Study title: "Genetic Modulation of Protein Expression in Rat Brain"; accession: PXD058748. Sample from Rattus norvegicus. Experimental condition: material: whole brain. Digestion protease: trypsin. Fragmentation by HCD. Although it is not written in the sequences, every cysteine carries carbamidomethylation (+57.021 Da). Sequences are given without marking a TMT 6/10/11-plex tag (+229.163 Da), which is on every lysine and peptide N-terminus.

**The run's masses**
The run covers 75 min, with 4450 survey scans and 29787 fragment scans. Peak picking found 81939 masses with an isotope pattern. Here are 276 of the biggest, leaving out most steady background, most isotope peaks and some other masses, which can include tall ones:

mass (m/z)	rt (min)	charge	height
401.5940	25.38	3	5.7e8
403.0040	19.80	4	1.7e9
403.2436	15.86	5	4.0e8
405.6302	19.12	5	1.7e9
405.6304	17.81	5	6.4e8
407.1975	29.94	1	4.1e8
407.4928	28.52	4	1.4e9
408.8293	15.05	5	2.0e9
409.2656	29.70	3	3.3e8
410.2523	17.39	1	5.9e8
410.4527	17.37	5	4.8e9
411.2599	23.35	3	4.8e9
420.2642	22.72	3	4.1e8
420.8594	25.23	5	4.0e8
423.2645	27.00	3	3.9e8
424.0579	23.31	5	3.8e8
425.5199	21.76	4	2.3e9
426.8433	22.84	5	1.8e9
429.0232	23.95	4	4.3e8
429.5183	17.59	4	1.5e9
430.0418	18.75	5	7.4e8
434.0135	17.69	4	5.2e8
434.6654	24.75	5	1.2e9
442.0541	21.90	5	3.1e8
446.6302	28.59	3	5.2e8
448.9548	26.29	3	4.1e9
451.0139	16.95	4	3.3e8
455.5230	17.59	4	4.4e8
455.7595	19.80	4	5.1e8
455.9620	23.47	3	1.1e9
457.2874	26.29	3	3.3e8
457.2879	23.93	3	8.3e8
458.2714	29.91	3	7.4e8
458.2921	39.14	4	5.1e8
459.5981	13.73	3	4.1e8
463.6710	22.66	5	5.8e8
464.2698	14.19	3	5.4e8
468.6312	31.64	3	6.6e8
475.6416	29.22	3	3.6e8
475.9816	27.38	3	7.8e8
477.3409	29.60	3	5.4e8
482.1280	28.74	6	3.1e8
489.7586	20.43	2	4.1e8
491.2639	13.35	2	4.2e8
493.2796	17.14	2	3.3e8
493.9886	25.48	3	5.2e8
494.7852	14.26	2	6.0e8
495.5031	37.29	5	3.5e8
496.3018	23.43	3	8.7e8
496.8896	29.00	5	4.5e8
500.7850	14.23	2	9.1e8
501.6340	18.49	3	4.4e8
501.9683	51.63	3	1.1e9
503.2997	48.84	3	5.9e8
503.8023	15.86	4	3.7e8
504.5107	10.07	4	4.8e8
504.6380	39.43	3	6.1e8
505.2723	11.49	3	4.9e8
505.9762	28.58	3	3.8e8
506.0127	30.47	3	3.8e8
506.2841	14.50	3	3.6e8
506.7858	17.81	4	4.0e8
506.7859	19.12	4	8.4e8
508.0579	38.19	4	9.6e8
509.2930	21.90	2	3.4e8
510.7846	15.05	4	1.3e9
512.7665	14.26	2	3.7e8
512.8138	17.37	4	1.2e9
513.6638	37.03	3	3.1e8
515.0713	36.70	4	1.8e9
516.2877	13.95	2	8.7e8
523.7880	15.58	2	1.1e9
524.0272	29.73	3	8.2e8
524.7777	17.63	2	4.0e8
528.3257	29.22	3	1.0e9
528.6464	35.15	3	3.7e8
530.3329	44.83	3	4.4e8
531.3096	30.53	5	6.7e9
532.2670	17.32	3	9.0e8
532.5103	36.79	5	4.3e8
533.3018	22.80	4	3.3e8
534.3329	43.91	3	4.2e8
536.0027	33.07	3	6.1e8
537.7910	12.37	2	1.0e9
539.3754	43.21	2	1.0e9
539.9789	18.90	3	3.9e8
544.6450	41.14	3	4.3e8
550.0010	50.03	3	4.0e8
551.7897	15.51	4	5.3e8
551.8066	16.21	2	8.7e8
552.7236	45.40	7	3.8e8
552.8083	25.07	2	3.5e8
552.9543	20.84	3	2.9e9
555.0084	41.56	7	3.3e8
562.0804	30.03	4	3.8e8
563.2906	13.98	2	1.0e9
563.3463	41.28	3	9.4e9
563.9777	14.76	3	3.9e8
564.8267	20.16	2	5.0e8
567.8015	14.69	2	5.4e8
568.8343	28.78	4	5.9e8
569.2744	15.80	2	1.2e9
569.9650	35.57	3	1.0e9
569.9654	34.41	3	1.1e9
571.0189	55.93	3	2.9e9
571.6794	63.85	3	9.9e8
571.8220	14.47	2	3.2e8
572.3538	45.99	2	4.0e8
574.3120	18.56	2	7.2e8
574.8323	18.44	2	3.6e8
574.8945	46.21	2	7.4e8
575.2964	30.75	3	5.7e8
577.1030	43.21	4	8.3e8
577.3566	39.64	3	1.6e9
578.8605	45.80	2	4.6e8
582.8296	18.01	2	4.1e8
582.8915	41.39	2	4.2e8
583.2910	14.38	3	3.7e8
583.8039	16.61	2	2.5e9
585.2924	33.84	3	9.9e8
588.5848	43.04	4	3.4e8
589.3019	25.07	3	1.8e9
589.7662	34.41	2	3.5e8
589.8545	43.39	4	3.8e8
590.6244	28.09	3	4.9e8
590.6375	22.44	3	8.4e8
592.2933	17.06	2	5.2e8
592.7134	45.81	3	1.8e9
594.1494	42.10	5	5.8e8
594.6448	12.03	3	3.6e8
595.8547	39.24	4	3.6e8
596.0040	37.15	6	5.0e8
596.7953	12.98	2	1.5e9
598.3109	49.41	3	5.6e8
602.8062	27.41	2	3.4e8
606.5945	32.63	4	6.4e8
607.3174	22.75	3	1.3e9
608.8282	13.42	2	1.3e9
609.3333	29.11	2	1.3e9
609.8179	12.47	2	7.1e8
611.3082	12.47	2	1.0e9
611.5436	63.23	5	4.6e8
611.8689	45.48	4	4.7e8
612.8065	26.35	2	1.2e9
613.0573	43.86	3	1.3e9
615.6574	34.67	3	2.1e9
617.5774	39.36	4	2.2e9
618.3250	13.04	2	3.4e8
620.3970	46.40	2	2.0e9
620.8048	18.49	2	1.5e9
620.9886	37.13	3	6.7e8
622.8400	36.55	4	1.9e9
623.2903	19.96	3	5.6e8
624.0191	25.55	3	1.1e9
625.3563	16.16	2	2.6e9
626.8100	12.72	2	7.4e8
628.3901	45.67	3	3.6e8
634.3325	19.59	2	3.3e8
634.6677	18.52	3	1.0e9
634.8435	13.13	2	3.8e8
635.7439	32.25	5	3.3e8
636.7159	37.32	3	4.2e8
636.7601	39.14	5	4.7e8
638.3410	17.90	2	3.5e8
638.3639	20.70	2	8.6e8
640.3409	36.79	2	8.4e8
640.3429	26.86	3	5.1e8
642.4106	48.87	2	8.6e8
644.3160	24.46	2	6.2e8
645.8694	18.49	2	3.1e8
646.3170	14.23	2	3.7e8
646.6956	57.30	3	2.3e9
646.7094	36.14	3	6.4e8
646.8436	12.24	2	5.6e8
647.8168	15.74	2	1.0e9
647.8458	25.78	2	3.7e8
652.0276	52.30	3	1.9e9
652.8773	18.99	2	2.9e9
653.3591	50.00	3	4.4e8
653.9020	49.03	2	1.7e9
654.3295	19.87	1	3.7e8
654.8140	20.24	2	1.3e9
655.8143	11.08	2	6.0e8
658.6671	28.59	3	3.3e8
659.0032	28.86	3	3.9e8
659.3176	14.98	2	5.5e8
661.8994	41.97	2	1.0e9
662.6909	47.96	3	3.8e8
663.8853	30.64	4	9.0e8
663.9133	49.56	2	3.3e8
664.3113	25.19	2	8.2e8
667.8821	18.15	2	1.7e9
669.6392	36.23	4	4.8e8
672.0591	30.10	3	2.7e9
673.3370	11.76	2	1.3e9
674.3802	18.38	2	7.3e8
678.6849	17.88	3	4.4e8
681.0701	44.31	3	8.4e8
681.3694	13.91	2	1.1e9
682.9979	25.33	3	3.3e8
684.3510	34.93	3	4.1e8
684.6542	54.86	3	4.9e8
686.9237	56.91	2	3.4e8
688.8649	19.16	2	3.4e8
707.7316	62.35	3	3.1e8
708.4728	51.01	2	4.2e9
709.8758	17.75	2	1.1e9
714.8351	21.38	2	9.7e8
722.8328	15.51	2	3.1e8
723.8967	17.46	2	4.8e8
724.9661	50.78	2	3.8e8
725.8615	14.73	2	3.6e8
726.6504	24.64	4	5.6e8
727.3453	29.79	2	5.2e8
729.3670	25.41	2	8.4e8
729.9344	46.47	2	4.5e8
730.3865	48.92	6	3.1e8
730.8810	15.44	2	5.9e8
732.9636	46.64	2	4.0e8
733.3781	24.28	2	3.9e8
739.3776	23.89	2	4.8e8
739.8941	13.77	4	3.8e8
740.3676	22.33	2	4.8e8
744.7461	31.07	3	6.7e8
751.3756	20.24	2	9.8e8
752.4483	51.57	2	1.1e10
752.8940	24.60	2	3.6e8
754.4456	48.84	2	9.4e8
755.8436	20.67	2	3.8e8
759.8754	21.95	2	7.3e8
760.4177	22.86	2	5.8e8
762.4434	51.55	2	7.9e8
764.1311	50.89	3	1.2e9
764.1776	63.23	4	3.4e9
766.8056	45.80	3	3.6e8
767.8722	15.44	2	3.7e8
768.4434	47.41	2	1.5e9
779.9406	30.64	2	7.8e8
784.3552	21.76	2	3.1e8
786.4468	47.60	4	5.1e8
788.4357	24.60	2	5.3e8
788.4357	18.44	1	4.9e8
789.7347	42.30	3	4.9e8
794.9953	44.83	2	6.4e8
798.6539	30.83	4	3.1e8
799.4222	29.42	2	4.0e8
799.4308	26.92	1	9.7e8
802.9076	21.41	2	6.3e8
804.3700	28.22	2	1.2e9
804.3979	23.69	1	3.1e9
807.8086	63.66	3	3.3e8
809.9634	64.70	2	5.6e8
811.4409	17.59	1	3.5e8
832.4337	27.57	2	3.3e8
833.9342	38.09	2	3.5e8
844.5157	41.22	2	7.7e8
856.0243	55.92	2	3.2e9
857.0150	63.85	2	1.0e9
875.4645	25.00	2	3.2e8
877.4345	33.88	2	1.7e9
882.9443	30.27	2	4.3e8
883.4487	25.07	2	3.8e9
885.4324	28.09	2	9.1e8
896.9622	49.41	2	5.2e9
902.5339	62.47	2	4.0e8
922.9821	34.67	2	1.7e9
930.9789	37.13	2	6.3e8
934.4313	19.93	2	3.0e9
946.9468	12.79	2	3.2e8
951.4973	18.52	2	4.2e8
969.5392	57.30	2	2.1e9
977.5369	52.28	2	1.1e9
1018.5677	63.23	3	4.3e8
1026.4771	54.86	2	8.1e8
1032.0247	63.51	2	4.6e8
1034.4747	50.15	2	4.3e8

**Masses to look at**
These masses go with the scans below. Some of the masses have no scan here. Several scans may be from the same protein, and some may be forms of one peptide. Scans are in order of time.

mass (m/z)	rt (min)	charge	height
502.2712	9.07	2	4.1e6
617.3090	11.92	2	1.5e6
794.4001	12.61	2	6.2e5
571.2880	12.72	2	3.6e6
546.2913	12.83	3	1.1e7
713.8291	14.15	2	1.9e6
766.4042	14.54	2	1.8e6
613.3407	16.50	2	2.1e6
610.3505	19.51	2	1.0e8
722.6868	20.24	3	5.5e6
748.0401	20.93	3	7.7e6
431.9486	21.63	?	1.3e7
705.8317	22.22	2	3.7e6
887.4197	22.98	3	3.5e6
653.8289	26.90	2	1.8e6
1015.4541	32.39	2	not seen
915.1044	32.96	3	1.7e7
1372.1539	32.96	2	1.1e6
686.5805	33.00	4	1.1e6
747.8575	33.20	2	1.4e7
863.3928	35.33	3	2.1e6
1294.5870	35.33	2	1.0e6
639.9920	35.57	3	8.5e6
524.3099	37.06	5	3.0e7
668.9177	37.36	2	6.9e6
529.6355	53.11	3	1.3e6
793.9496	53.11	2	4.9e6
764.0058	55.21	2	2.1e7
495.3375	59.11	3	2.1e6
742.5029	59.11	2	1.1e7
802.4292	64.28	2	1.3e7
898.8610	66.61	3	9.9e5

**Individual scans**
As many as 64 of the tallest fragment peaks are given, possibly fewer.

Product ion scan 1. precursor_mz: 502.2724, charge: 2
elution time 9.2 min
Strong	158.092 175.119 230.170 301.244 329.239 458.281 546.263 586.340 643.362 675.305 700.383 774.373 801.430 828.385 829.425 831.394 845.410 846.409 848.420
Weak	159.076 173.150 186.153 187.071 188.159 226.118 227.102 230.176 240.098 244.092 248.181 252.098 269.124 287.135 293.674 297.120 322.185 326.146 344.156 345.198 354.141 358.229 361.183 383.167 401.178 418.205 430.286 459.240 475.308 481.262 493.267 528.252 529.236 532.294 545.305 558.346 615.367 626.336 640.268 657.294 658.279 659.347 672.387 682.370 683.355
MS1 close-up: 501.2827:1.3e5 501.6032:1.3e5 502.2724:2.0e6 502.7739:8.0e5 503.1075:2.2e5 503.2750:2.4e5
Likeliest peptide: VEQGGER
Probability correct: 0.99
Annotated peaks:
| m/z | ion |
|---|---|
| 158.092 | y1-17 |
| 159.076 | int. GE-28 |
| 175.119 | y1 |
| 187.071 | int. GE |
| 230.170 | whole tag |
| 244.092 | int. GGE |
| 287.135 | y2-17 |
| 301.244 | a1 |
| 329.239 | b1 |
| 344.156 | y3-17 |
| 361.183 | y3 |
| 401.178 | y4-17 |
| 418.205 | y4 |
| 430.286 | a2 |
| 458.281 | b2 |
| 493.267 | precursor-18^2 |
| 528.252 | y5-18 |
| 529.236 | y5-17 |
| 546.263 | y5 |
| 558.346 | a3 |
| 586.340 | b3 |
| 615.367 | a4 |
| 626.336 | b4-17 |
| 643.362 | b4 |
| 657.294 | y6-18 |
| 658.279 | y6-17 |
| 672.387 | a5 |
| 675.305 | y6 |
| 682.370 | b5-18 |
| 683.355 | b5-17 |
| 700.383 | b5 |
| 801.430 | a6 |
| 829.425 | b6 |

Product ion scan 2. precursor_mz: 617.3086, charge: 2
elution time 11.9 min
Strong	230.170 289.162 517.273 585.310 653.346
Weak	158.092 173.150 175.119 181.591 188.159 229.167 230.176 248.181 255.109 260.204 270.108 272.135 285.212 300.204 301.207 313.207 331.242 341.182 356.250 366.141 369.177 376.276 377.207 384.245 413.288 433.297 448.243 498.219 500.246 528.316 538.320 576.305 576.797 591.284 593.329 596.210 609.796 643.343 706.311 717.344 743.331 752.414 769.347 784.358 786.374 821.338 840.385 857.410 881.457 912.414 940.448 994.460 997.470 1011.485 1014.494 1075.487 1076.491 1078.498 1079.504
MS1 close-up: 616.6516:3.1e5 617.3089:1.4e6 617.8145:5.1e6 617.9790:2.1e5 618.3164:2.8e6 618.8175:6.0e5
Likeliest peptide: M[+15.9949]APGDVENR
Probability correct: 0.99
Annotated peaks:
| m/z | ion |
|---|---|
| 158.092 | y1-17 |
| 175.119 | y1 |
| 230.170 | whole tag |
| 270.108 | int. PGD |
| 272.135 | y2-17 |
| 289.162 | y2 |
| 369.177 | int. PGDV |
| 377.207 | b1 |
| 384.245 | b2-64 |
| 448.243 | b2 |
| 498.219 | int. PGDVE |
| 500.246 | y4-17 |
| 517.273 | y4 |
| 538.320 | b4-64 |
| 585.310 | precursor-64^2 |
| 653.346 | b5-64 |
| 717.344 | b5 |
| 752.414 | b6-64 |
| 769.347 | y7-17 |
| 786.374 | y7 |
| 840.385 | y8-17 |
| 857.410 | y8 |
| 881.457 | b7-64 |

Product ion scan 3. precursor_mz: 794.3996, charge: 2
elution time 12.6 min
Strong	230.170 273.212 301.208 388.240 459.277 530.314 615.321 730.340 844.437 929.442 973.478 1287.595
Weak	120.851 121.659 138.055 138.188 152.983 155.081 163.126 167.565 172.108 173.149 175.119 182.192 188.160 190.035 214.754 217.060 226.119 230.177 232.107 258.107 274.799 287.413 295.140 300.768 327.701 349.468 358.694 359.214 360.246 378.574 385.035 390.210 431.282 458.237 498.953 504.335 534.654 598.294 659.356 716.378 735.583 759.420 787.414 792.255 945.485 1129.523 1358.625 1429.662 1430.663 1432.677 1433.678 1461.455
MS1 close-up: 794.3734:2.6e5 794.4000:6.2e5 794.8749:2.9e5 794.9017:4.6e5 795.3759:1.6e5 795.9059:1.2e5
Likeliest peptide: ASAAEGAGEPGASAGR
Probability correct: 0.99
Annotated peaks:
| m/z | ion |
|---|---|
| 155.081 | int. PG |
| 175.119 | y1 |
| 226.119 | int. PGA |
| 230.170 | whole tag |
| 258.107 | int. AEG |
| 273.212 | a1 |
| 301.208 | b1 |
| 360.246 | a2 |
| 388.240 | b2 |
| 390.210 | y4 |
| 431.282 | a3 |
| 459.277 | b3 |
| 530.314 | b4 |
| 598.294 | y7-17 |
| 615.321 | y7 |
| 659.356 | b5 |
| 716.378 | b6 |
| 759.420 | a7 |
| 787.414 | b7 |
| 844.437 | b8 |
| 929.442 | y11 |
| 945.485 | a9 |
| 973.478 | b9 |
| 1129.523 | y13 |
| 1287.595 | y15 |

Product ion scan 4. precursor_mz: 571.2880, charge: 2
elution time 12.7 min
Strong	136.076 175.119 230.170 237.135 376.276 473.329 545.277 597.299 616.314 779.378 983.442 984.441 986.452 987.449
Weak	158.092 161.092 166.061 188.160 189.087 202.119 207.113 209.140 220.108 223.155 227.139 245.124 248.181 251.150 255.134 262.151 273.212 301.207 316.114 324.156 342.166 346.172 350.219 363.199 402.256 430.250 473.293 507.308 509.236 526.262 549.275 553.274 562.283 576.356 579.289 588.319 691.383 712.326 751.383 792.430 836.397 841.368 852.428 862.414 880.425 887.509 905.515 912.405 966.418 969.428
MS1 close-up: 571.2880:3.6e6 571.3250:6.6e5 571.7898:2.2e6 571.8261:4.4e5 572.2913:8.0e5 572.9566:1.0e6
Likeliest peptide: AEDAYTSR
Probability correct: 0.99
Annotated peaks:
| m/z | ion |
|---|---|
| 136.076 | imm(Y) |
| 158.092 | y1-17 |
| 161.092 | int. TS-28 |
| 175.119 | y1 |
| 189.087 | int. TS |
| 230.170 | whole tag |
| 245.124 | y2-17 |
| 262.151 | y2 |
| 273.212 | a1 |
| 301.207 | b1 |
| 316.114 | int. EDA |
| 346.172 | y3-17 |
| 363.199 | y3 |
| 402.256 | a2 |
| 430.250 | b2 |
| 509.236 | y4-17 |
| 526.262 | y4 |
| 545.277 | b3 |
| 562.283 | precursor-18^2 |
| 579.289 | y5-18 |
| 588.319 | a4 |
| 597.299 | y5 |
| 616.314 | b4 |
| 712.326 | y6 |
| 751.383 | a5 |
| 779.378 | b5 |
| 841.368 | y7 |
| 852.428 | a6 |
| 862.414 | b6-18 |
| 880.425 | b6 |

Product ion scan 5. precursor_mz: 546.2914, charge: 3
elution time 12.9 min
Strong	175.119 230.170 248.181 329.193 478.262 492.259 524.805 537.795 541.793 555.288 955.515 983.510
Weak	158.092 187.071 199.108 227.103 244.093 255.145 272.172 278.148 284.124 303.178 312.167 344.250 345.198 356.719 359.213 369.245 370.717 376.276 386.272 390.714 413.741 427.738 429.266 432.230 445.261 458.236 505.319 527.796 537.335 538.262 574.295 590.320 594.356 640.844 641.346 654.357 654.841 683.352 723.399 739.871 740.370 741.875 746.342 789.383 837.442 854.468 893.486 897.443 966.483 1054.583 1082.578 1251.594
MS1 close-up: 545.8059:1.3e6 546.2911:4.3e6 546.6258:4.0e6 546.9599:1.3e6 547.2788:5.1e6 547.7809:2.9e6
Likeliest peptide: RPAGEGGEVPEGPR
Probability correct: 0.99
Annotated peaks:
| m/z | ion |
|---|---|
| 158.092 | y1-17 |
| 175.119 | y1 |
| 187.071 | int. GE |
| 199.108 | int. PE-28 |
| 227.103 | int. PE |
| 230.170 | whole tag |
| 244.093 | int. GEG |
| 255.145 | y2-17 |
| 272.172 | y2 |
| 278.148 | y5^2 |
| 284.124 | int. PEG |
| 312.167 | y3-17 |
| 329.193 | y3 |
| 370.717 | b5^2 |
| 386.272 | b1 |
| 390.714 | b6-17^2 |
| 427.738 | b7^2 |
| 458.236 | y4 |
| 492.259 | b8^2 |
| 537.335 | b3-17 |
| 538.262 | y5-17 |
| 541.793 | b9^2 |
| 555.288 | y5 |
| 590.320 | b10^2 |
| 594.356 | b4-17 |
| 654.357 | y6 |
| 654.841 | b11^2 |
| 683.352 | b12^2 |
| 723.399 | b5-17 |
| 837.442 | b7-17 |
| 854.468 | b7 |
| 897.443 | y9 |
| 955.515 | a8 |
| 966.483 | b8-17 |
| 983.510 | b8 |
| 1054.583 | a9 |
| 1082.578 | b9 |
| 1251.594 | y13 |

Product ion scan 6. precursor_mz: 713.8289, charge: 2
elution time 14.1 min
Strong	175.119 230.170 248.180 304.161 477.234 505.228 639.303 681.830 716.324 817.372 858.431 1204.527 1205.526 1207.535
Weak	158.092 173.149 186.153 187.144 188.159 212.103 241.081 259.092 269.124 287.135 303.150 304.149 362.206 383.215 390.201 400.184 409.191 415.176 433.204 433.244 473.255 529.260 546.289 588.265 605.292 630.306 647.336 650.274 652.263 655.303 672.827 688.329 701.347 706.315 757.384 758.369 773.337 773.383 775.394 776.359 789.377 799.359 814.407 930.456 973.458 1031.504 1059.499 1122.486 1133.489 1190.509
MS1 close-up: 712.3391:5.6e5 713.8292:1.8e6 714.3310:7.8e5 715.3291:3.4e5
Likeliest peptide: CDM[+15.9949]QTLEER
Probability correct: 0.99
Annotated peaks:
| m/z | ion |
|---|---|
| 158.092 | y1-17 |
| 175.119 | y1 |
| 230.170 | whole tag |
| 287.135 | y2-17 |
| 304.161 | y2 |
| 362.206 | a1 |
| 390.201 | b1 |
| 433.204 | y3 |
| 477.234 | a2 |
| 505.228 | b2 |
| 529.260 | y4-17 |
| 546.289 | y4 |
| 588.265 | b3-64 |
| 630.306 | y5-17 |
| 647.336 | y5 |
| 652.263 | b3 |
| 681.830 | precursor-64^2 |
| 716.324 | b4-64 |
| 757.384 | y6-18 |
| 758.369 | y6-17 |
| 775.394 | y6 |
| 817.372 | b5-64 |
| 858.431 | y7-64 |
| 930.456 | b6-64 |
| 973.458 | y8-64 |
| 1059.499 | b7-64 |

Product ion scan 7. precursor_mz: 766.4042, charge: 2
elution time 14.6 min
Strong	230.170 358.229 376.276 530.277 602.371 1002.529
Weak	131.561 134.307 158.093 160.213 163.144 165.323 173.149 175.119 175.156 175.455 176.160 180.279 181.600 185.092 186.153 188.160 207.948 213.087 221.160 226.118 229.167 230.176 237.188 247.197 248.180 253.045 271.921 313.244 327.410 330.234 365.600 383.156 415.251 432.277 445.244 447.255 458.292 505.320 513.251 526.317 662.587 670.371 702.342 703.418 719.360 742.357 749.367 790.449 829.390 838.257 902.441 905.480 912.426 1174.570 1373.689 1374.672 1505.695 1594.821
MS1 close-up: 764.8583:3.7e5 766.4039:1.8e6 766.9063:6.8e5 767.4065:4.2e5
Likeliest peptide: QGDPDSTPEK
Probability correct: 0.99
Annotated peaks:
| m/z | ion |
|---|---|
| 185.092 | int. DP-28 |
| 213.087 | int. DP |
| 230.170 | whole tag |
| 330.234 | a1 |
| 358.229 | b1 |
| 376.276 | y1 |
| 415.251 | b2 |
| 505.320 | y2 |
| 513.251 | b3-17 |
| 530.277 | b3 |
| 602.371 | y3 |
| 703.418 | y4 |
| 742.357 | b5 |
| 790.449 | y5 |
| 829.390 | b6 |
| 905.480 | y6 |
| 912.426 | b7-18 |
| 1002.529 | y7 |
| 1174.570 | y9 |

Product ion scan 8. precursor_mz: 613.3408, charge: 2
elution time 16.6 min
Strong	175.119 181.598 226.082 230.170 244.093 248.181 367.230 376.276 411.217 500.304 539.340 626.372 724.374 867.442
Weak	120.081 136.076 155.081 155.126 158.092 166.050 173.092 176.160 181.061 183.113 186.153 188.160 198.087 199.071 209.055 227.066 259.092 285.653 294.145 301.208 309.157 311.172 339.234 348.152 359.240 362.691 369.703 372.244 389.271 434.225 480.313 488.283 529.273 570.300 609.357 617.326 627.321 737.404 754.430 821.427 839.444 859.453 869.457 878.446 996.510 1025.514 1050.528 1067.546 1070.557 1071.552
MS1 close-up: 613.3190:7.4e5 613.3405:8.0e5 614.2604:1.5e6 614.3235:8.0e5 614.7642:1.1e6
Likeliest peptide: HLEEEIAR
Probability correct: 0.99
Annotated peaks:
| m/z | ion |
|---|---|
| 158.092 | y1-17 |
| 175.119 | y1 |
| 230.170 | whole tag |
| 339.234 | a1 |
| 359.240 | y3 |
| 367.230 | b1 |
| 369.703 | b4^2 |
| 434.225 | b5^2 |
| 480.313 | b2 |
| 488.283 | y4 |
| 609.357 | b3 |
| 617.326 | y5 |
| 839.444 | a5 |
| 859.453 | y7 |
| 867.442 | b5 |

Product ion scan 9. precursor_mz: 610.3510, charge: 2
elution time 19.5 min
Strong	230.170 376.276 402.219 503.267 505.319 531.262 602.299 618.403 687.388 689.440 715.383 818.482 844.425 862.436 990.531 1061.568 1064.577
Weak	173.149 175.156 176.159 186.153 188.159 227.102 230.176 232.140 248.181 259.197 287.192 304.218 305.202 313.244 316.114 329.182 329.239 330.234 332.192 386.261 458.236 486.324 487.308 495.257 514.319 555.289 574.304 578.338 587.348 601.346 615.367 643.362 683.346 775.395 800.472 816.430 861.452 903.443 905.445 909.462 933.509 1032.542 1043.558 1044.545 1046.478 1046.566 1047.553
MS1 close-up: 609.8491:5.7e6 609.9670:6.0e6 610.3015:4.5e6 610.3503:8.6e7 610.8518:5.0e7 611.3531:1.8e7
Likeliest peptide: GDEALEK
Probability correct: 0.50
Close rivals: GDEAIEK (0.50)
These differ only by I and L, which have the same mass.
Annotated peaks (best match):
| m/z | ion |
|---|---|
| 230.170 | whole tag |
| 259.197 | a1 |
| 287.192 | b1 |
| 316.114 | int. DEA |
| 376.276 | y1 |
| 402.219 | b2 |
| 487.308 | y2-18 |
| 503.267 | a3 |
| 505.319 | y2 |
| 531.262 | b3 |
| 574.304 | a4 |
| 601.346 | precursor-18^2 |
| 602.299 | b4 |
| 618.403 | y3 |
| 687.388 | a5 |
| 689.440 | y4 |
| 715.383 | b5 |
| 800.472 | y5-18 |
| 816.430 | a6 |
| 818.482 | y5 |
| 844.425 | b6 |
| 933.509 | y6 |

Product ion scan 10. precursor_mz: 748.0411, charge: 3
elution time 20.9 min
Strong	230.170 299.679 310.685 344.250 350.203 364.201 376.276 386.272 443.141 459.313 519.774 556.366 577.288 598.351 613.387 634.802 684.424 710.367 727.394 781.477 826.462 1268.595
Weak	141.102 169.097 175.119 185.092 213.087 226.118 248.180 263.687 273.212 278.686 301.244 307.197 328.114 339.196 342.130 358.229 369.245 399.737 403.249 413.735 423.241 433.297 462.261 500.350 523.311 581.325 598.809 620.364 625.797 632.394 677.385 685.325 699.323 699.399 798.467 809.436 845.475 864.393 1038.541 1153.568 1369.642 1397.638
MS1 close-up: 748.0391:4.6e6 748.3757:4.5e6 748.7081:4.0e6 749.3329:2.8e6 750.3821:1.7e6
Likeliest peptide: RPDEVPDDDEPAGPM[+15.9949]K
Probability correct: 0.99
Annotated peaks:
| m/z | ion |
|---|---|
| 141.102 | int. PA-28 |
| 169.097 | int. PA |
| 185.092 | int. PD-28 |
| 213.087 | int. PD |
| 226.118 | int. PAG |
| 230.170 | whole tag |
| 278.686 | y3-64^2 |
| 299.679 | b3^2 |
| 307.197 | y4-64^2 |
| 310.685 | y3^2 |
| 328.114 | int. PDD |
| 339.196 | y4^2 |
| 342.130 | int. PDE |
| 364.201 | b4^2 |
| 376.276 | y1 |
| 386.272 | b1 |
| 413.735 | b5^2 |
| 423.241 | y6^2 |
| 443.141 | int. PDDD |
| 459.313 | y2-64 |
| 462.261 | b6^2 |
| 519.774 | b7^2 |
| 523.311 | y2 |
| 556.366 | y3-64 |
| 577.288 | b8^2 |
| 581.325 | b3-17 |
| 598.351 | b3 |
| 613.387 | y4-64 |
| 620.364 | y3 |
| 625.797 | b9-18^2 |
| 634.802 | b9^2 |
| 677.385 | y4 |
| 684.424 | y5-64 |
| 699.323 | b10^2 |
| 699.399 | a4 |
| 710.367 | b4-17 |
| 727.394 | b4 |
| 781.477 | y6-64 |
| 798.467 | a5 |
| 809.436 | b5-17 |
| 826.462 | b5 |
| 845.475 | y6 |
| 1038.541 | b7 |
| 1153.568 | b8 |
| 1268.595 | b9 |
| 1369.642 | a10 |
| 1397.638 | b10 |

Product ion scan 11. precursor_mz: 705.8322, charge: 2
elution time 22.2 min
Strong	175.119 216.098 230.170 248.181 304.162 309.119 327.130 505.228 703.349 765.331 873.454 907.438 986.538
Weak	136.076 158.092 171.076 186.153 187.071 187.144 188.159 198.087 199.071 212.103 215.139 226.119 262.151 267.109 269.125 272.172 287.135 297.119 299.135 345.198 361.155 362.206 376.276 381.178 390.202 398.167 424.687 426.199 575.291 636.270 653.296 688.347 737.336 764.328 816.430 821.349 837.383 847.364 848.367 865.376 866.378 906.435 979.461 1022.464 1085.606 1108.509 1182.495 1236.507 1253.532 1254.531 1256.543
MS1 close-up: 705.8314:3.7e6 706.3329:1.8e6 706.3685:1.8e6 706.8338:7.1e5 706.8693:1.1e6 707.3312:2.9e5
Compared with scan 6, this peptide measures about 15.99 Da lighter. The peaks in common include that scan's b1, b2, y1 and y2. Moved by the same mass: that scan's b3 to 636.270.
Likeliest peptide: CDMQTLEER
Probability correct: 0.99
Annotated peaks:
| m/z | ion |
|---|---|
| 158.092 | y1-17 |
| 175.119 | y1 |
| 230.170 | whole tag |
| 287.135 | y2-17 |
| 304.162 | y2 |
| 361.155 | int. MQT |
| 362.206 | a1 |
| 390.202 | b1 |
| 505.228 | b2 |
| 636.270 | b3 |
| 764.328 | b4 |
| 837.383 | a5 |
| 847.364 | b5-18 |
| 865.376 | b5 |
| 906.435 | y7 |

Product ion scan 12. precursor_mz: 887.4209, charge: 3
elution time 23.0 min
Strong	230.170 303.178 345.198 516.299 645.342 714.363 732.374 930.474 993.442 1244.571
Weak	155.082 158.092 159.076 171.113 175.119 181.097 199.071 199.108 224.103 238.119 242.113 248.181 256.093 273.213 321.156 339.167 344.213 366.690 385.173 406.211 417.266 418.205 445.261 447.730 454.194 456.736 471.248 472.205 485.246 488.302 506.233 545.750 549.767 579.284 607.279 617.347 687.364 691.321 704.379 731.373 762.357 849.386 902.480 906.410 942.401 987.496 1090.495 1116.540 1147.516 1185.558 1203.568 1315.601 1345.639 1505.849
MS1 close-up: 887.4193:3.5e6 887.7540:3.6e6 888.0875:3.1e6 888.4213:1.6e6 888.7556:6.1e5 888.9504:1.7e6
Likeliest peptide: NTAESPTGESAAAPGPSGSACLDAGR
Probability correct: 0.99
Annotated peaks:
| m/z | ion |
|---|---|
| 155.082 | int. PG |
| 158.092 | y1-17 |
| 159.076 | int. TG |
| 171.113 | int. PT-28 |
| 175.119 | y1 |
| 181.097 | int. PT-18 |
| 199.108 | int. PT |
| 224.103 | int. GPS-18 |
| 230.170 | whole tag |
| 242.113 | int. GPS |
| 303.178 | y3 |
| 339.167 | int. PGPS |
| 344.213 | b1 |
| 385.173 | int. AESP |
| 417.266 | a2 |
| 418.205 | y4 |
| 445.261 | b2 |
| 472.205 | int. PTGES |
| 488.302 | a3 |
| 516.299 | b3 |
| 545.750 | y11^2 |
| 617.347 | a4 |
| 645.342 | b4 |
| 691.321 | y6 |
| 704.379 | a5 |
| 714.363 | b5-18 |
| 732.374 | b5 |
| 762.357 | y7 |
| 849.386 | y8 |
| 902.480 | a7 |
| 906.410 | y9 |
| 930.474 | b7 |
| 987.496 | b8 |
| 993.442 | y10 |
| 1090.495 | y11 |
| 1116.540 | b9 |
| 1147.516 | y12 |
| 1185.558 | b10-18 |
| 1203.568 | b10 |
| 1244.571 | y13 |
| 1315.601 | y14 |
| 1345.639 | b12 |

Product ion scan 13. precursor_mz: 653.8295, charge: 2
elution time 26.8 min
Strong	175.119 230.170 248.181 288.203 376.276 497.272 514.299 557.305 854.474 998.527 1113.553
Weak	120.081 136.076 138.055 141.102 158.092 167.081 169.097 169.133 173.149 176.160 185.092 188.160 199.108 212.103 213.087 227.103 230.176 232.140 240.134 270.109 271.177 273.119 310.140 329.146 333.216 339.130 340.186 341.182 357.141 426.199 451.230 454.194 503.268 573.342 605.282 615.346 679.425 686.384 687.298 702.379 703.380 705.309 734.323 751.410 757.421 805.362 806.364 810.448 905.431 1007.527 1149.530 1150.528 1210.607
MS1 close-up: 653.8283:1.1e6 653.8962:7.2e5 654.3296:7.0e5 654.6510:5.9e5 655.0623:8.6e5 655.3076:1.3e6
Likeliest peptide: MEDEAVLDR
Probability correct: 0.98
Annotated peaks:
| m/z | ion |
|---|---|
| 158.092 | y1-17 |
| 175.119 | y1 |
| 230.170 | whole tag |
| 273.119 | y2-17 |
| 333.216 | a1 |
| 573.342 | y5 |
| 605.282 | b3 |
| 702.379 | y6 |
| 734.323 | b4 |
| 805.362 | b5 |

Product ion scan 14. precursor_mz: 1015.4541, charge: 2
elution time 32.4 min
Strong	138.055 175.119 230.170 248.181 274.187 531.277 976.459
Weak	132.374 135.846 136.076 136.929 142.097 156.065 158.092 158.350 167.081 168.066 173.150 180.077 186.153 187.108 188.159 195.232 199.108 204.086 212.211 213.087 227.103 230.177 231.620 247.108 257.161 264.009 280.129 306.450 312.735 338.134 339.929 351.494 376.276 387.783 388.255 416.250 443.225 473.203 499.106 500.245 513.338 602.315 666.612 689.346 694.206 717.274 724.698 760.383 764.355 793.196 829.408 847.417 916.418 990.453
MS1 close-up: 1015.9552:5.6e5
Likeliest peptide: WDASASEPEYM[+15.9949]EDVR
Probability correct: 0.99
Annotated peaks:
| m/z | ion |
|---|---|
| 136.076 | imm(Y) |
| 158.092 | y1-17 |
| 175.119 | y1 |
| 199.108 | int. EP-28 |
| 227.103 | int. EP |
| 230.170 | whole tag |
| 257.161 | y2-17 |
| 274.187 | y2 |
| 388.255 | a1 |
| 416.250 | b1 |
| 500.245 | y4-18 |
| 531.277 | b2 |
| 602.315 | b3 |
| 689.346 | b4 |
| 760.383 | b5 |
| 764.355 | y6-64 |
| 829.408 | b6-18 |
| 847.417 | b6 |
| 976.459 | b7 |
| 990.453 | y8-64 |

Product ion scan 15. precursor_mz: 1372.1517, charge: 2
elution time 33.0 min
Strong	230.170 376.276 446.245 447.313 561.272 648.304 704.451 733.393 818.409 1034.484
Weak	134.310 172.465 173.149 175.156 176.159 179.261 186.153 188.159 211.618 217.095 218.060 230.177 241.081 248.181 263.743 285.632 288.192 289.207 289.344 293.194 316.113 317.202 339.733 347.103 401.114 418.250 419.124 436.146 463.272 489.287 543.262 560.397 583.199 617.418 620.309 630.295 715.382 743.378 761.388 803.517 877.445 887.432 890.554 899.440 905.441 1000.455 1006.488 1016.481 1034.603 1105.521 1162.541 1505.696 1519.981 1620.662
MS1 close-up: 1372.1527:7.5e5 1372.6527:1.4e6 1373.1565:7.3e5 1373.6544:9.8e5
Likeliest peptide: SEDSLGSEAGCEEEGSSVSGLAK
Probability correct: 0.99
Annotated peaks:
| m/z | ion |
|---|---|
| 218.060 | int. GC |
| 230.170 | whole tag |
| 289.207 | a1 |
| 316.113 | int. EEG |
| 317.202 | b1 |
| 347.103 | int. GCE |
| 376.276 | y1 |
| 401.114 | int. CEE-18 |
| 418.250 | a2 |
| 419.124 | int. CEE |
| 446.245 | b2 |
| 447.313 | y2 |
| 543.262 | b3-18 |
| 560.397 | y3 |
| 561.272 | b3 |
| 617.418 | y4 |
| 620.309 | a4 |
| 630.295 | b4-18 |
| 648.304 | b4 |
| 704.451 | y5 |
| 733.393 | a5 |
| 743.378 | b5-18 |
| 761.388 | b5 |
| 803.517 | y6 |
| 818.409 | b6 |
| 877.445 | a7 |
| 887.432 | b7-18 |
| 890.554 | y7 |
| 905.441 | b7 |
| 1006.488 | a8 |
| 1016.481 | b8-18 |
| 1034.484 | b8 |
| 1034.603 | y9 |
| 1105.521 | b9 |
| 1162.541 | b10 |

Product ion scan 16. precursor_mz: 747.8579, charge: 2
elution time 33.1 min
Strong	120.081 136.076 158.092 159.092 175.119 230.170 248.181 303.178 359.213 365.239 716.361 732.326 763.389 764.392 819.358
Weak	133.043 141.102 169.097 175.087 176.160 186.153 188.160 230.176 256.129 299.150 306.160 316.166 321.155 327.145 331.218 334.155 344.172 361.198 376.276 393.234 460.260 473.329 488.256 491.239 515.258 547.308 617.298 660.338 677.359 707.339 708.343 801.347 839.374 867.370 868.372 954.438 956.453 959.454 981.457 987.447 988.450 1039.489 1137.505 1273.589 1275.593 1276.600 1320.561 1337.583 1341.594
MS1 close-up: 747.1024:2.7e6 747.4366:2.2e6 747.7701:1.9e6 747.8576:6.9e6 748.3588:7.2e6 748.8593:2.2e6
Likeliest peptide: EEEDSPAFWR
Probability correct: 0.99
Annotated peaks:
| m/z | ion |
|---|---|
| 120.081 | imm(F) |
| 158.092 | y1-17 |
| 159.092 | imm(W) |
| 175.119 | y1 |
| 230.170 | whole tag |
| 256.129 | int. SPA |
| 316.166 | int. PAF |
| 331.218 | a1 |
| 344.172 | y2-17 |
| 359.213 | b1 |
| 361.198 | y2 |
| 460.260 | a2 |
| 488.256 | b2 |
| 491.239 | y3-17 |
| 617.298 | b3 |
| 732.326 | b4 |
| 763.389 | y6 |
| 801.347 | b5-18 |
| 819.358 | b5 |
| 959.454 | a7 |
| 987.447 | b7 |
| 988.450 | b7 iso1 |

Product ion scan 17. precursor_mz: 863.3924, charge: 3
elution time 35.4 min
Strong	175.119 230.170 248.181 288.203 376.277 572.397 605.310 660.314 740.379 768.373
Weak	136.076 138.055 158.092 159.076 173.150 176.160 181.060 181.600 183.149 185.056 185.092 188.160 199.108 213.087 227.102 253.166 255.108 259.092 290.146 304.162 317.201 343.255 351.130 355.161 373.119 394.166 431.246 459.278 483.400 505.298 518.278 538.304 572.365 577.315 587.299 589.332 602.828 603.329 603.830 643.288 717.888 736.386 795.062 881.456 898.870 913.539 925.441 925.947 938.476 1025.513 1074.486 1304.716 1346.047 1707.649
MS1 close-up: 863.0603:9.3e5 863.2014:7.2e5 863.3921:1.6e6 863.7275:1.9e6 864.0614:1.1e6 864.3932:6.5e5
Likeliest peptide: SNSSYLGSDETGSGDELPCDIR
Probability correct: 0.99
Annotated peaks:
| m/z | ion |
|---|---|
| 136.076 | imm(Y) |
| 158.092 | y1-17 |
| 175.119 | y1 |
| 230.170 | whole tag |
| 288.203 | y2 |
| 317.201 | b1 |
| 373.119 | int. PCD |
| 431.246 | b2 |
| 518.278 | b3 |
| 577.315 | a4 |
| 587.299 | b4-18 |
| 605.310 | b4 |
| 643.288 | y5-17 |
| 660.314 | y5 |
| 740.379 | a5 |
| 768.373 | b5 |
| 881.456 | b6 |
| 938.476 | b7 |
| 1025.513 | b8 |
| 1074.486 | y9 |

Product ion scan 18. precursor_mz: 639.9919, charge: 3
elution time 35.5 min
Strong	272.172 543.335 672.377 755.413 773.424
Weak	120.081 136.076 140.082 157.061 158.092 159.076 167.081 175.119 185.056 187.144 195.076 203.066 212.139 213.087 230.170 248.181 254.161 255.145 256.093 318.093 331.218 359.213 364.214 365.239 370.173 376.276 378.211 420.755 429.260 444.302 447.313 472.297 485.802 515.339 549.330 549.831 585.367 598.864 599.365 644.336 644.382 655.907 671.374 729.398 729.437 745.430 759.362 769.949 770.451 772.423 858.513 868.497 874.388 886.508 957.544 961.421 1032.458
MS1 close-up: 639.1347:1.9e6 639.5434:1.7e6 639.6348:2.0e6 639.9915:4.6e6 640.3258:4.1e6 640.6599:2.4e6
Likeliest peptide: ELAETIASDDGTVDPR
Probability correct: 0.99
Annotated peaks:
| m/z | ion |
|---|---|
| 158.092 | y1-17 |
| 159.076 | int. AS |
| 175.119 | y1 |
| 185.056 | int. SD-18 |
| 203.066 | int. SD |
| 213.087 | int. DP |
| 230.170 | whole tag |
| 254.161 | y2-18 |
| 255.145 | y2-17 |
| 272.172 | y2 |
| 318.093 | int. SDD |
| 331.218 | a1 |
| 359.213 | b1 |
| 370.173 | y3-17 |
| 444.302 | a2 |
| 472.297 | b2 |
| 515.339 | a3 |
| 543.335 | b3 |
| 644.336 | y6 |
| 644.382 | a4 |
| 672.377 | b4 |
| 745.430 | a5 |
| 755.413 | b5-18 |
| 759.362 | y7 |
| 773.424 | b5 |
| 858.513 | a6 |
| 868.497 | b6-18 |
| 874.388 | y8 |
| 886.508 | b6 |
| 957.544 | b7 |
| 961.421 | y9 |
| 1032.458 | y10 |

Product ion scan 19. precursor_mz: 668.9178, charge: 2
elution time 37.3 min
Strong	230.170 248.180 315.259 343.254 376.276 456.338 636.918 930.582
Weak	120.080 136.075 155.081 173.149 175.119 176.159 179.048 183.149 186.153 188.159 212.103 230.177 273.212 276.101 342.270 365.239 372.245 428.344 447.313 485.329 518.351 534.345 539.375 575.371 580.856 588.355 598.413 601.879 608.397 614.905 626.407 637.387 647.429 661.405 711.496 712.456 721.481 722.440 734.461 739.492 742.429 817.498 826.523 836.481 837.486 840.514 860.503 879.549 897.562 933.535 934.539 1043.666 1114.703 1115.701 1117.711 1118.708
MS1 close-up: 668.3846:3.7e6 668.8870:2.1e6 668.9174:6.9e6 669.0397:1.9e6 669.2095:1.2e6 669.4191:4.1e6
Likeliest peptide: ILM[+15.9949]SLSAK
Probability correct: 0.99
Annotated peaks:
| m/z | ion |
|---|---|
| 230.170 | whole tag |
| 315.259 | a1 |
| 343.254 | b1 |
| 376.276 | y1 |
| 428.344 | a2 |
| 447.313 | y2 |
| 456.338 | b2 |
| 534.345 | y3 |
| 539.375 | b3-64 |
| 626.407 | b4-64 |
| 636.918 | precursor-64^2 |
| 647.429 | y4 |
| 734.461 | y5 |
| 739.492 | b5-64 |
| 817.498 | y6-64 |
| 826.523 | b6-64 |
| 897.562 | b7-64 |
| 930.582 | y7-64 |

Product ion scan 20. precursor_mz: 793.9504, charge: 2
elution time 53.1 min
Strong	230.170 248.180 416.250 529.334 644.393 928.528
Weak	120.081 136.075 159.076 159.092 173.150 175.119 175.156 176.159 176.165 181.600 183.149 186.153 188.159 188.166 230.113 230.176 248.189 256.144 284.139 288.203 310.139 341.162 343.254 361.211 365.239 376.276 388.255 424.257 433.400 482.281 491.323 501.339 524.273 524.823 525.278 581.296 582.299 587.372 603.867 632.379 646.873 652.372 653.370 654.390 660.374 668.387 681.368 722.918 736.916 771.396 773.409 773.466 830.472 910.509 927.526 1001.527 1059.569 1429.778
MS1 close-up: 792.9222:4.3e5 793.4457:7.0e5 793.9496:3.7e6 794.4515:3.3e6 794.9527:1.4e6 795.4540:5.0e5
Likeliest peptide: WLMPWGPNK
Probability correct: 0.99
Annotated peaks:
| m/z | ion |
|---|---|
| 159.092 | imm(W) |
| 230.170 | whole tag |
| 341.162 | int. PWG |
| 376.276 | y1 |
| 388.255 | a1 |
| 416.250 | b1 |
| 501.339 | a2 |
| 529.334 | b2 |
| 587.372 | y3 |
| 632.379 | a3 |
| 644.393 | y4 |
| 660.374 | b3 |
| 830.472 | y5 |
| 927.526 | y6 |

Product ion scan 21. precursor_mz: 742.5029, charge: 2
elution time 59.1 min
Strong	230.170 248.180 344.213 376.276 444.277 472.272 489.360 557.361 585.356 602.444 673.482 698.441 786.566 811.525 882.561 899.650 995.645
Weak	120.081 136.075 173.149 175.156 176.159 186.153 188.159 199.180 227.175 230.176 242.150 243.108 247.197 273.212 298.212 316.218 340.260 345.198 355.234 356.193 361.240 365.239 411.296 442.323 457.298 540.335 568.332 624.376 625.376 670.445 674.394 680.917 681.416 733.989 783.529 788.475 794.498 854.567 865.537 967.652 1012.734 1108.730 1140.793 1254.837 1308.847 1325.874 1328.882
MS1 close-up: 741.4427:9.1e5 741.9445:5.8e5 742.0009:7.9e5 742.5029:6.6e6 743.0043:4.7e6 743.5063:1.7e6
Likeliest peptide: NQLLLALLK
Probability correct: 0.99
Annotated peaks:
| m/z | ion |
|---|---|
| 199.180 | int. LL-28 |
| 227.175 | int. LL |
| 230.170 | whole tag |
| 242.150 | int. QL |
| 298.212 | int. LLA |
| 316.218 | a1 |
| 340.260 | int. LLL |
| 344.213 | b1 |
| 355.234 | int. QLL |
| 376.276 | y1 |
| 411.296 | int. LLLA |
| 444.277 | a2 |
| 472.272 | b2 |
| 489.360 | y2 |
| 557.361 | a3 |
| 568.332 | b3-17 |
| 585.356 | b3 |
| 602.444 | y3 |
| 670.445 | a4 |
| 673.482 | y4 |
| 681.416 | b4-17 |
| 698.441 | b4 |
| 733.989 | precursor-17^2 |
| 783.529 | a5 |
| 786.566 | y5 |
| 794.498 | b5-17 |
| 811.525 | b5 |
| 854.567 | a6 |
| 865.537 | b6-17 |
| 882.561 | b6 |
| 899.650 | y6 |
| 967.652 | a7 |
| 995.645 | b7 |
| 1012.734 | y7 |
| 1108.730 | b8 |
| 1140.793 | y8 |

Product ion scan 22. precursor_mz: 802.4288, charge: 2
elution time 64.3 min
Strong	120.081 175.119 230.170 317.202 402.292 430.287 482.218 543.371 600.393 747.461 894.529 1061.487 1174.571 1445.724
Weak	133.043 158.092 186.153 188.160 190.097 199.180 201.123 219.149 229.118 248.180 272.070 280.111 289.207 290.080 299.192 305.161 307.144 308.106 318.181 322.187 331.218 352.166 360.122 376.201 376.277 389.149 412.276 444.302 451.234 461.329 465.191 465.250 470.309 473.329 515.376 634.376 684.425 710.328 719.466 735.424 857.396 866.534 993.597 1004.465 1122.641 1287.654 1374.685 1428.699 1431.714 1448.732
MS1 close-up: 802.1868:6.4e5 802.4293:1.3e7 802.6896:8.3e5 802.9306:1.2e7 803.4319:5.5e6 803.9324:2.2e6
Likeliest peptide: SIIGFFVECFR
Probability correct: 0.99
Annotated peaks:
| m/z | ion |
|---|---|
| 120.081 | imm(F) |
| 133.043 | imm(C(cam)) |
| 158.092 | y1-17 |
| 175.119 | y1 |
| 201.123 | int. VE-28 |
| 229.118 | int. VE |
| 230.170 | whole tag |
| 272.070 | int. EC-18 |
| 280.111 | int. CF-28 |
| 289.207 | a1 |
| 290.080 | int. EC |
| 305.161 | y2-17 |
| 308.106 | int. CF |
| 317.202 | b1 |
| 318.181 | int. IGF |
| 322.187 | y2 |
| 352.166 | int. GFF |
| 389.149 | int. VEC |
| 402.292 | a2 |
| 412.276 | b2-18 |
| 430.287 | b2 |
| 451.234 | int. GFFV |
| 465.191 | y3-17 |
| 465.250 | int. IGFF |
| 482.218 | y3 |
| 515.376 | a3 |
| 543.371 | b3 |
| 600.393 | b4 |
| 710.328 | y5 |
| 719.466 | a5 |
| 747.461 | b5 |
| 857.396 | y6 |
| 866.534 | a6 |
| 894.529 | b6 |
| 993.597 | b7 |
| 1004.465 | y7 |
| 1061.487 | y8 |
| 1122.641 | b8 |
| 1174.571 | y9 |
| 1287.654 | y10 |

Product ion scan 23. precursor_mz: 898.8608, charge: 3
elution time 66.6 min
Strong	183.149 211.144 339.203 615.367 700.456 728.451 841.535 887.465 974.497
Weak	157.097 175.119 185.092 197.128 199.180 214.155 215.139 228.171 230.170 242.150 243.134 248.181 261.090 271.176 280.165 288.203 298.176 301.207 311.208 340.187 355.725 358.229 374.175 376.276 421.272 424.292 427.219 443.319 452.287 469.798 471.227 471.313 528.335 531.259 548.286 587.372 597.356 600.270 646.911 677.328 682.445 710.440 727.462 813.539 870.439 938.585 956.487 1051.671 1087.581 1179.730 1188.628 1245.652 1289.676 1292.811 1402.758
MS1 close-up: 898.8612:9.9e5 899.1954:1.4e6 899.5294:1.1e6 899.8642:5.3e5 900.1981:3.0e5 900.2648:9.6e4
Likeliest peptide: AGLGSIIPLQLLTTLSPLEMELR
Probability correct: 0.99
Annotated peaks:
| m/z | ion |
|---|---|
| 157.097 | int. SP-28 |
| 175.119 | y1 |
| 183.149 | int. IP-28 |
| 185.092 | int. SP |
| 197.128 | int. LT-18 |
| 211.144 | int. IP |
| 214.155 | int. LQ-28 |
| 215.139 | int. LT |
| 230.170 | whole tag |
| 242.150 | int. LQ |
| 243.134 | int. LE |
| 261.090 | int. EM |
| 271.176 | y2-17 |
| 280.165 | int. LSP-18 |
| 288.203 | y2 |
| 298.176 | int. LSP |
| 301.207 | b1 |
| 339.203 | int. PLQ |
| 340.187 | int. PLE |
| 358.229 | b2 |
| 374.175 | int. LEM |
| 427.219 | int. SPLE |
| 443.319 | a3 |
| 452.287 | int. IPLQ |
| 471.227 | int. PLEM |
| 471.313 | b3 |
| 528.335 | b4 |
| 531.259 | y4-17 |
| 548.286 | y4 |
| 587.372 | a5 |
| 597.356 | b5-18 |
| 600.270 | int. PLEME |
| 615.367 | b5 |
| 677.328 | y5 |
| 700.456 | a6 |
| 710.440 | b6-18 |
| 728.451 | b6 |
| 813.539 | a7 |
| 841.535 | b7 |
| 870.439 | y7-17 |
| 887.465 | y7 |
| 938.585 | b8 |
| 956.487 | y8-18 |
| 974.497 | y8 |
| 1051.671 | b9 |
| 1087.581 | y9 |
| 1179.730 | b10 |
| 1188.628 | y10 |
| 1289.676 | y11 |
| 1292.811 | b11 |
| 1402.758 | y12 |

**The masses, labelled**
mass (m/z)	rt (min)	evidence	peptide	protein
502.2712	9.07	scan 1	VEQGGER	Slc4a4
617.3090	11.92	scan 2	M[+15.9949]APGDVENR	Slc20a1
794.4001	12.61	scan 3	ASAAEGAGEPGASAGR	Wdr26
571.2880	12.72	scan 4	AEDAYTSR	Cluh
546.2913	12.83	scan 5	RPAGEGGEVPEGPR	Ano8
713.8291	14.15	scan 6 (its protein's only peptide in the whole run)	CDM[+15.9949]QTLEER	Fry (rests on one peptide)
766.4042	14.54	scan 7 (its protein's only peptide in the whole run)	QGDPDSTPEK	Dnajc12 (rests on one peptide)
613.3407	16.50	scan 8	HLEEEIAR	Mfn1
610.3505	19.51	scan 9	GDEALEK (I or L uncertain)	Actr3
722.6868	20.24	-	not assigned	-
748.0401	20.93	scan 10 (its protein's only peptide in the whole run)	RPDEVPDDDEPAGPM[+15.9949]K	Nptn (or a close relative) (rests on one peptide)
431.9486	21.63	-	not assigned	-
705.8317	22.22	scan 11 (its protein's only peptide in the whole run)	CDMQTLEER	Fry (rests on one peptide)
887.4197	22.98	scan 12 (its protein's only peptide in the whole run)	NTAESPTGESAAAPGPSGSACLDAGR	Nhsl2 (rests on one peptide)
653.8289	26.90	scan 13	MEDEAVLDR	Slc4a4
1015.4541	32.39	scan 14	WDASASEPEYM[+15.9949]EDVR	Mfn1
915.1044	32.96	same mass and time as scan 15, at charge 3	SEDSLGSEAGCEEEGSSVSGLAK	Cluh
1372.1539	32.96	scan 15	SEDSLGSEAGCEEEGSSVSGLAK	Cluh
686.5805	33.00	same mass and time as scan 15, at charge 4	SEDSLGSEAGCEEEGSSVSGLAK	Cluh
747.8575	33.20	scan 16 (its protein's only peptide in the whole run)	EEEDSPAFWR	Fhit (rests on one peptide)
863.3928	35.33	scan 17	SNSSYLGSDETGSGDELPCDIR	Prex1
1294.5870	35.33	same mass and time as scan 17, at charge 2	SNSSYLGSDETGSGDELPCDIR	Prex1
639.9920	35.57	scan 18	ELAETIASDDGTVDPR	Cluh
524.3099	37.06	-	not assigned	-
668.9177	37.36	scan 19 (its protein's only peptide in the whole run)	ILM[+15.9949]SLSAK	Inpp5a (rests on one peptide)
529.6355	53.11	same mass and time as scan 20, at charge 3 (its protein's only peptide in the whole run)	WLMPWGPNK	Wls (rests on one peptide)
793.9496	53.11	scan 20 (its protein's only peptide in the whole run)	WLMPWGPNK	Wls (rests on one peptide)
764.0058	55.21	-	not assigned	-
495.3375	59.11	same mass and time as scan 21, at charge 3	NQLLLALLK	Prex1
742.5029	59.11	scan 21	NQLLLALLK	Prex1
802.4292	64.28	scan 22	SIIGFFVECFR	Dpp6
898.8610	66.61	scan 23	AGLGSIIPLQLLTTLSPLEMELR	Hectd4

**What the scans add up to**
- Scans 1 and 13: 2 peptides of Electrogenic sodium bicarbonate cotransporter 1 (Slc4a4, Q9JI66). These scans cover residues 1-9 and 138-144 of its 1079 residues.
- Scans 4, 15 and 18: 3 peptides of Clustered mitochondria protein homolog (Cluh, A0A0U1RRV5). These scans cover residues 374-381, 693-715 and 718-733 of its 1349 residues.
- Scans 8 and 14: 2 peptides of Mitofusin-1 (Mfn1, Q8R4Z9). These scans cover residues 239-253 and 690-697 of its 741 residues.
- Scans 17 and 21: 2 peptides of Phosphatidylinositol 3,4,5-trisphosphate-dependent Rac exchanger 1 protein (Prex1, A0A8I6GLR6). These scans cover residues 1175-1196 and 1292-1300 of its 1646 residues.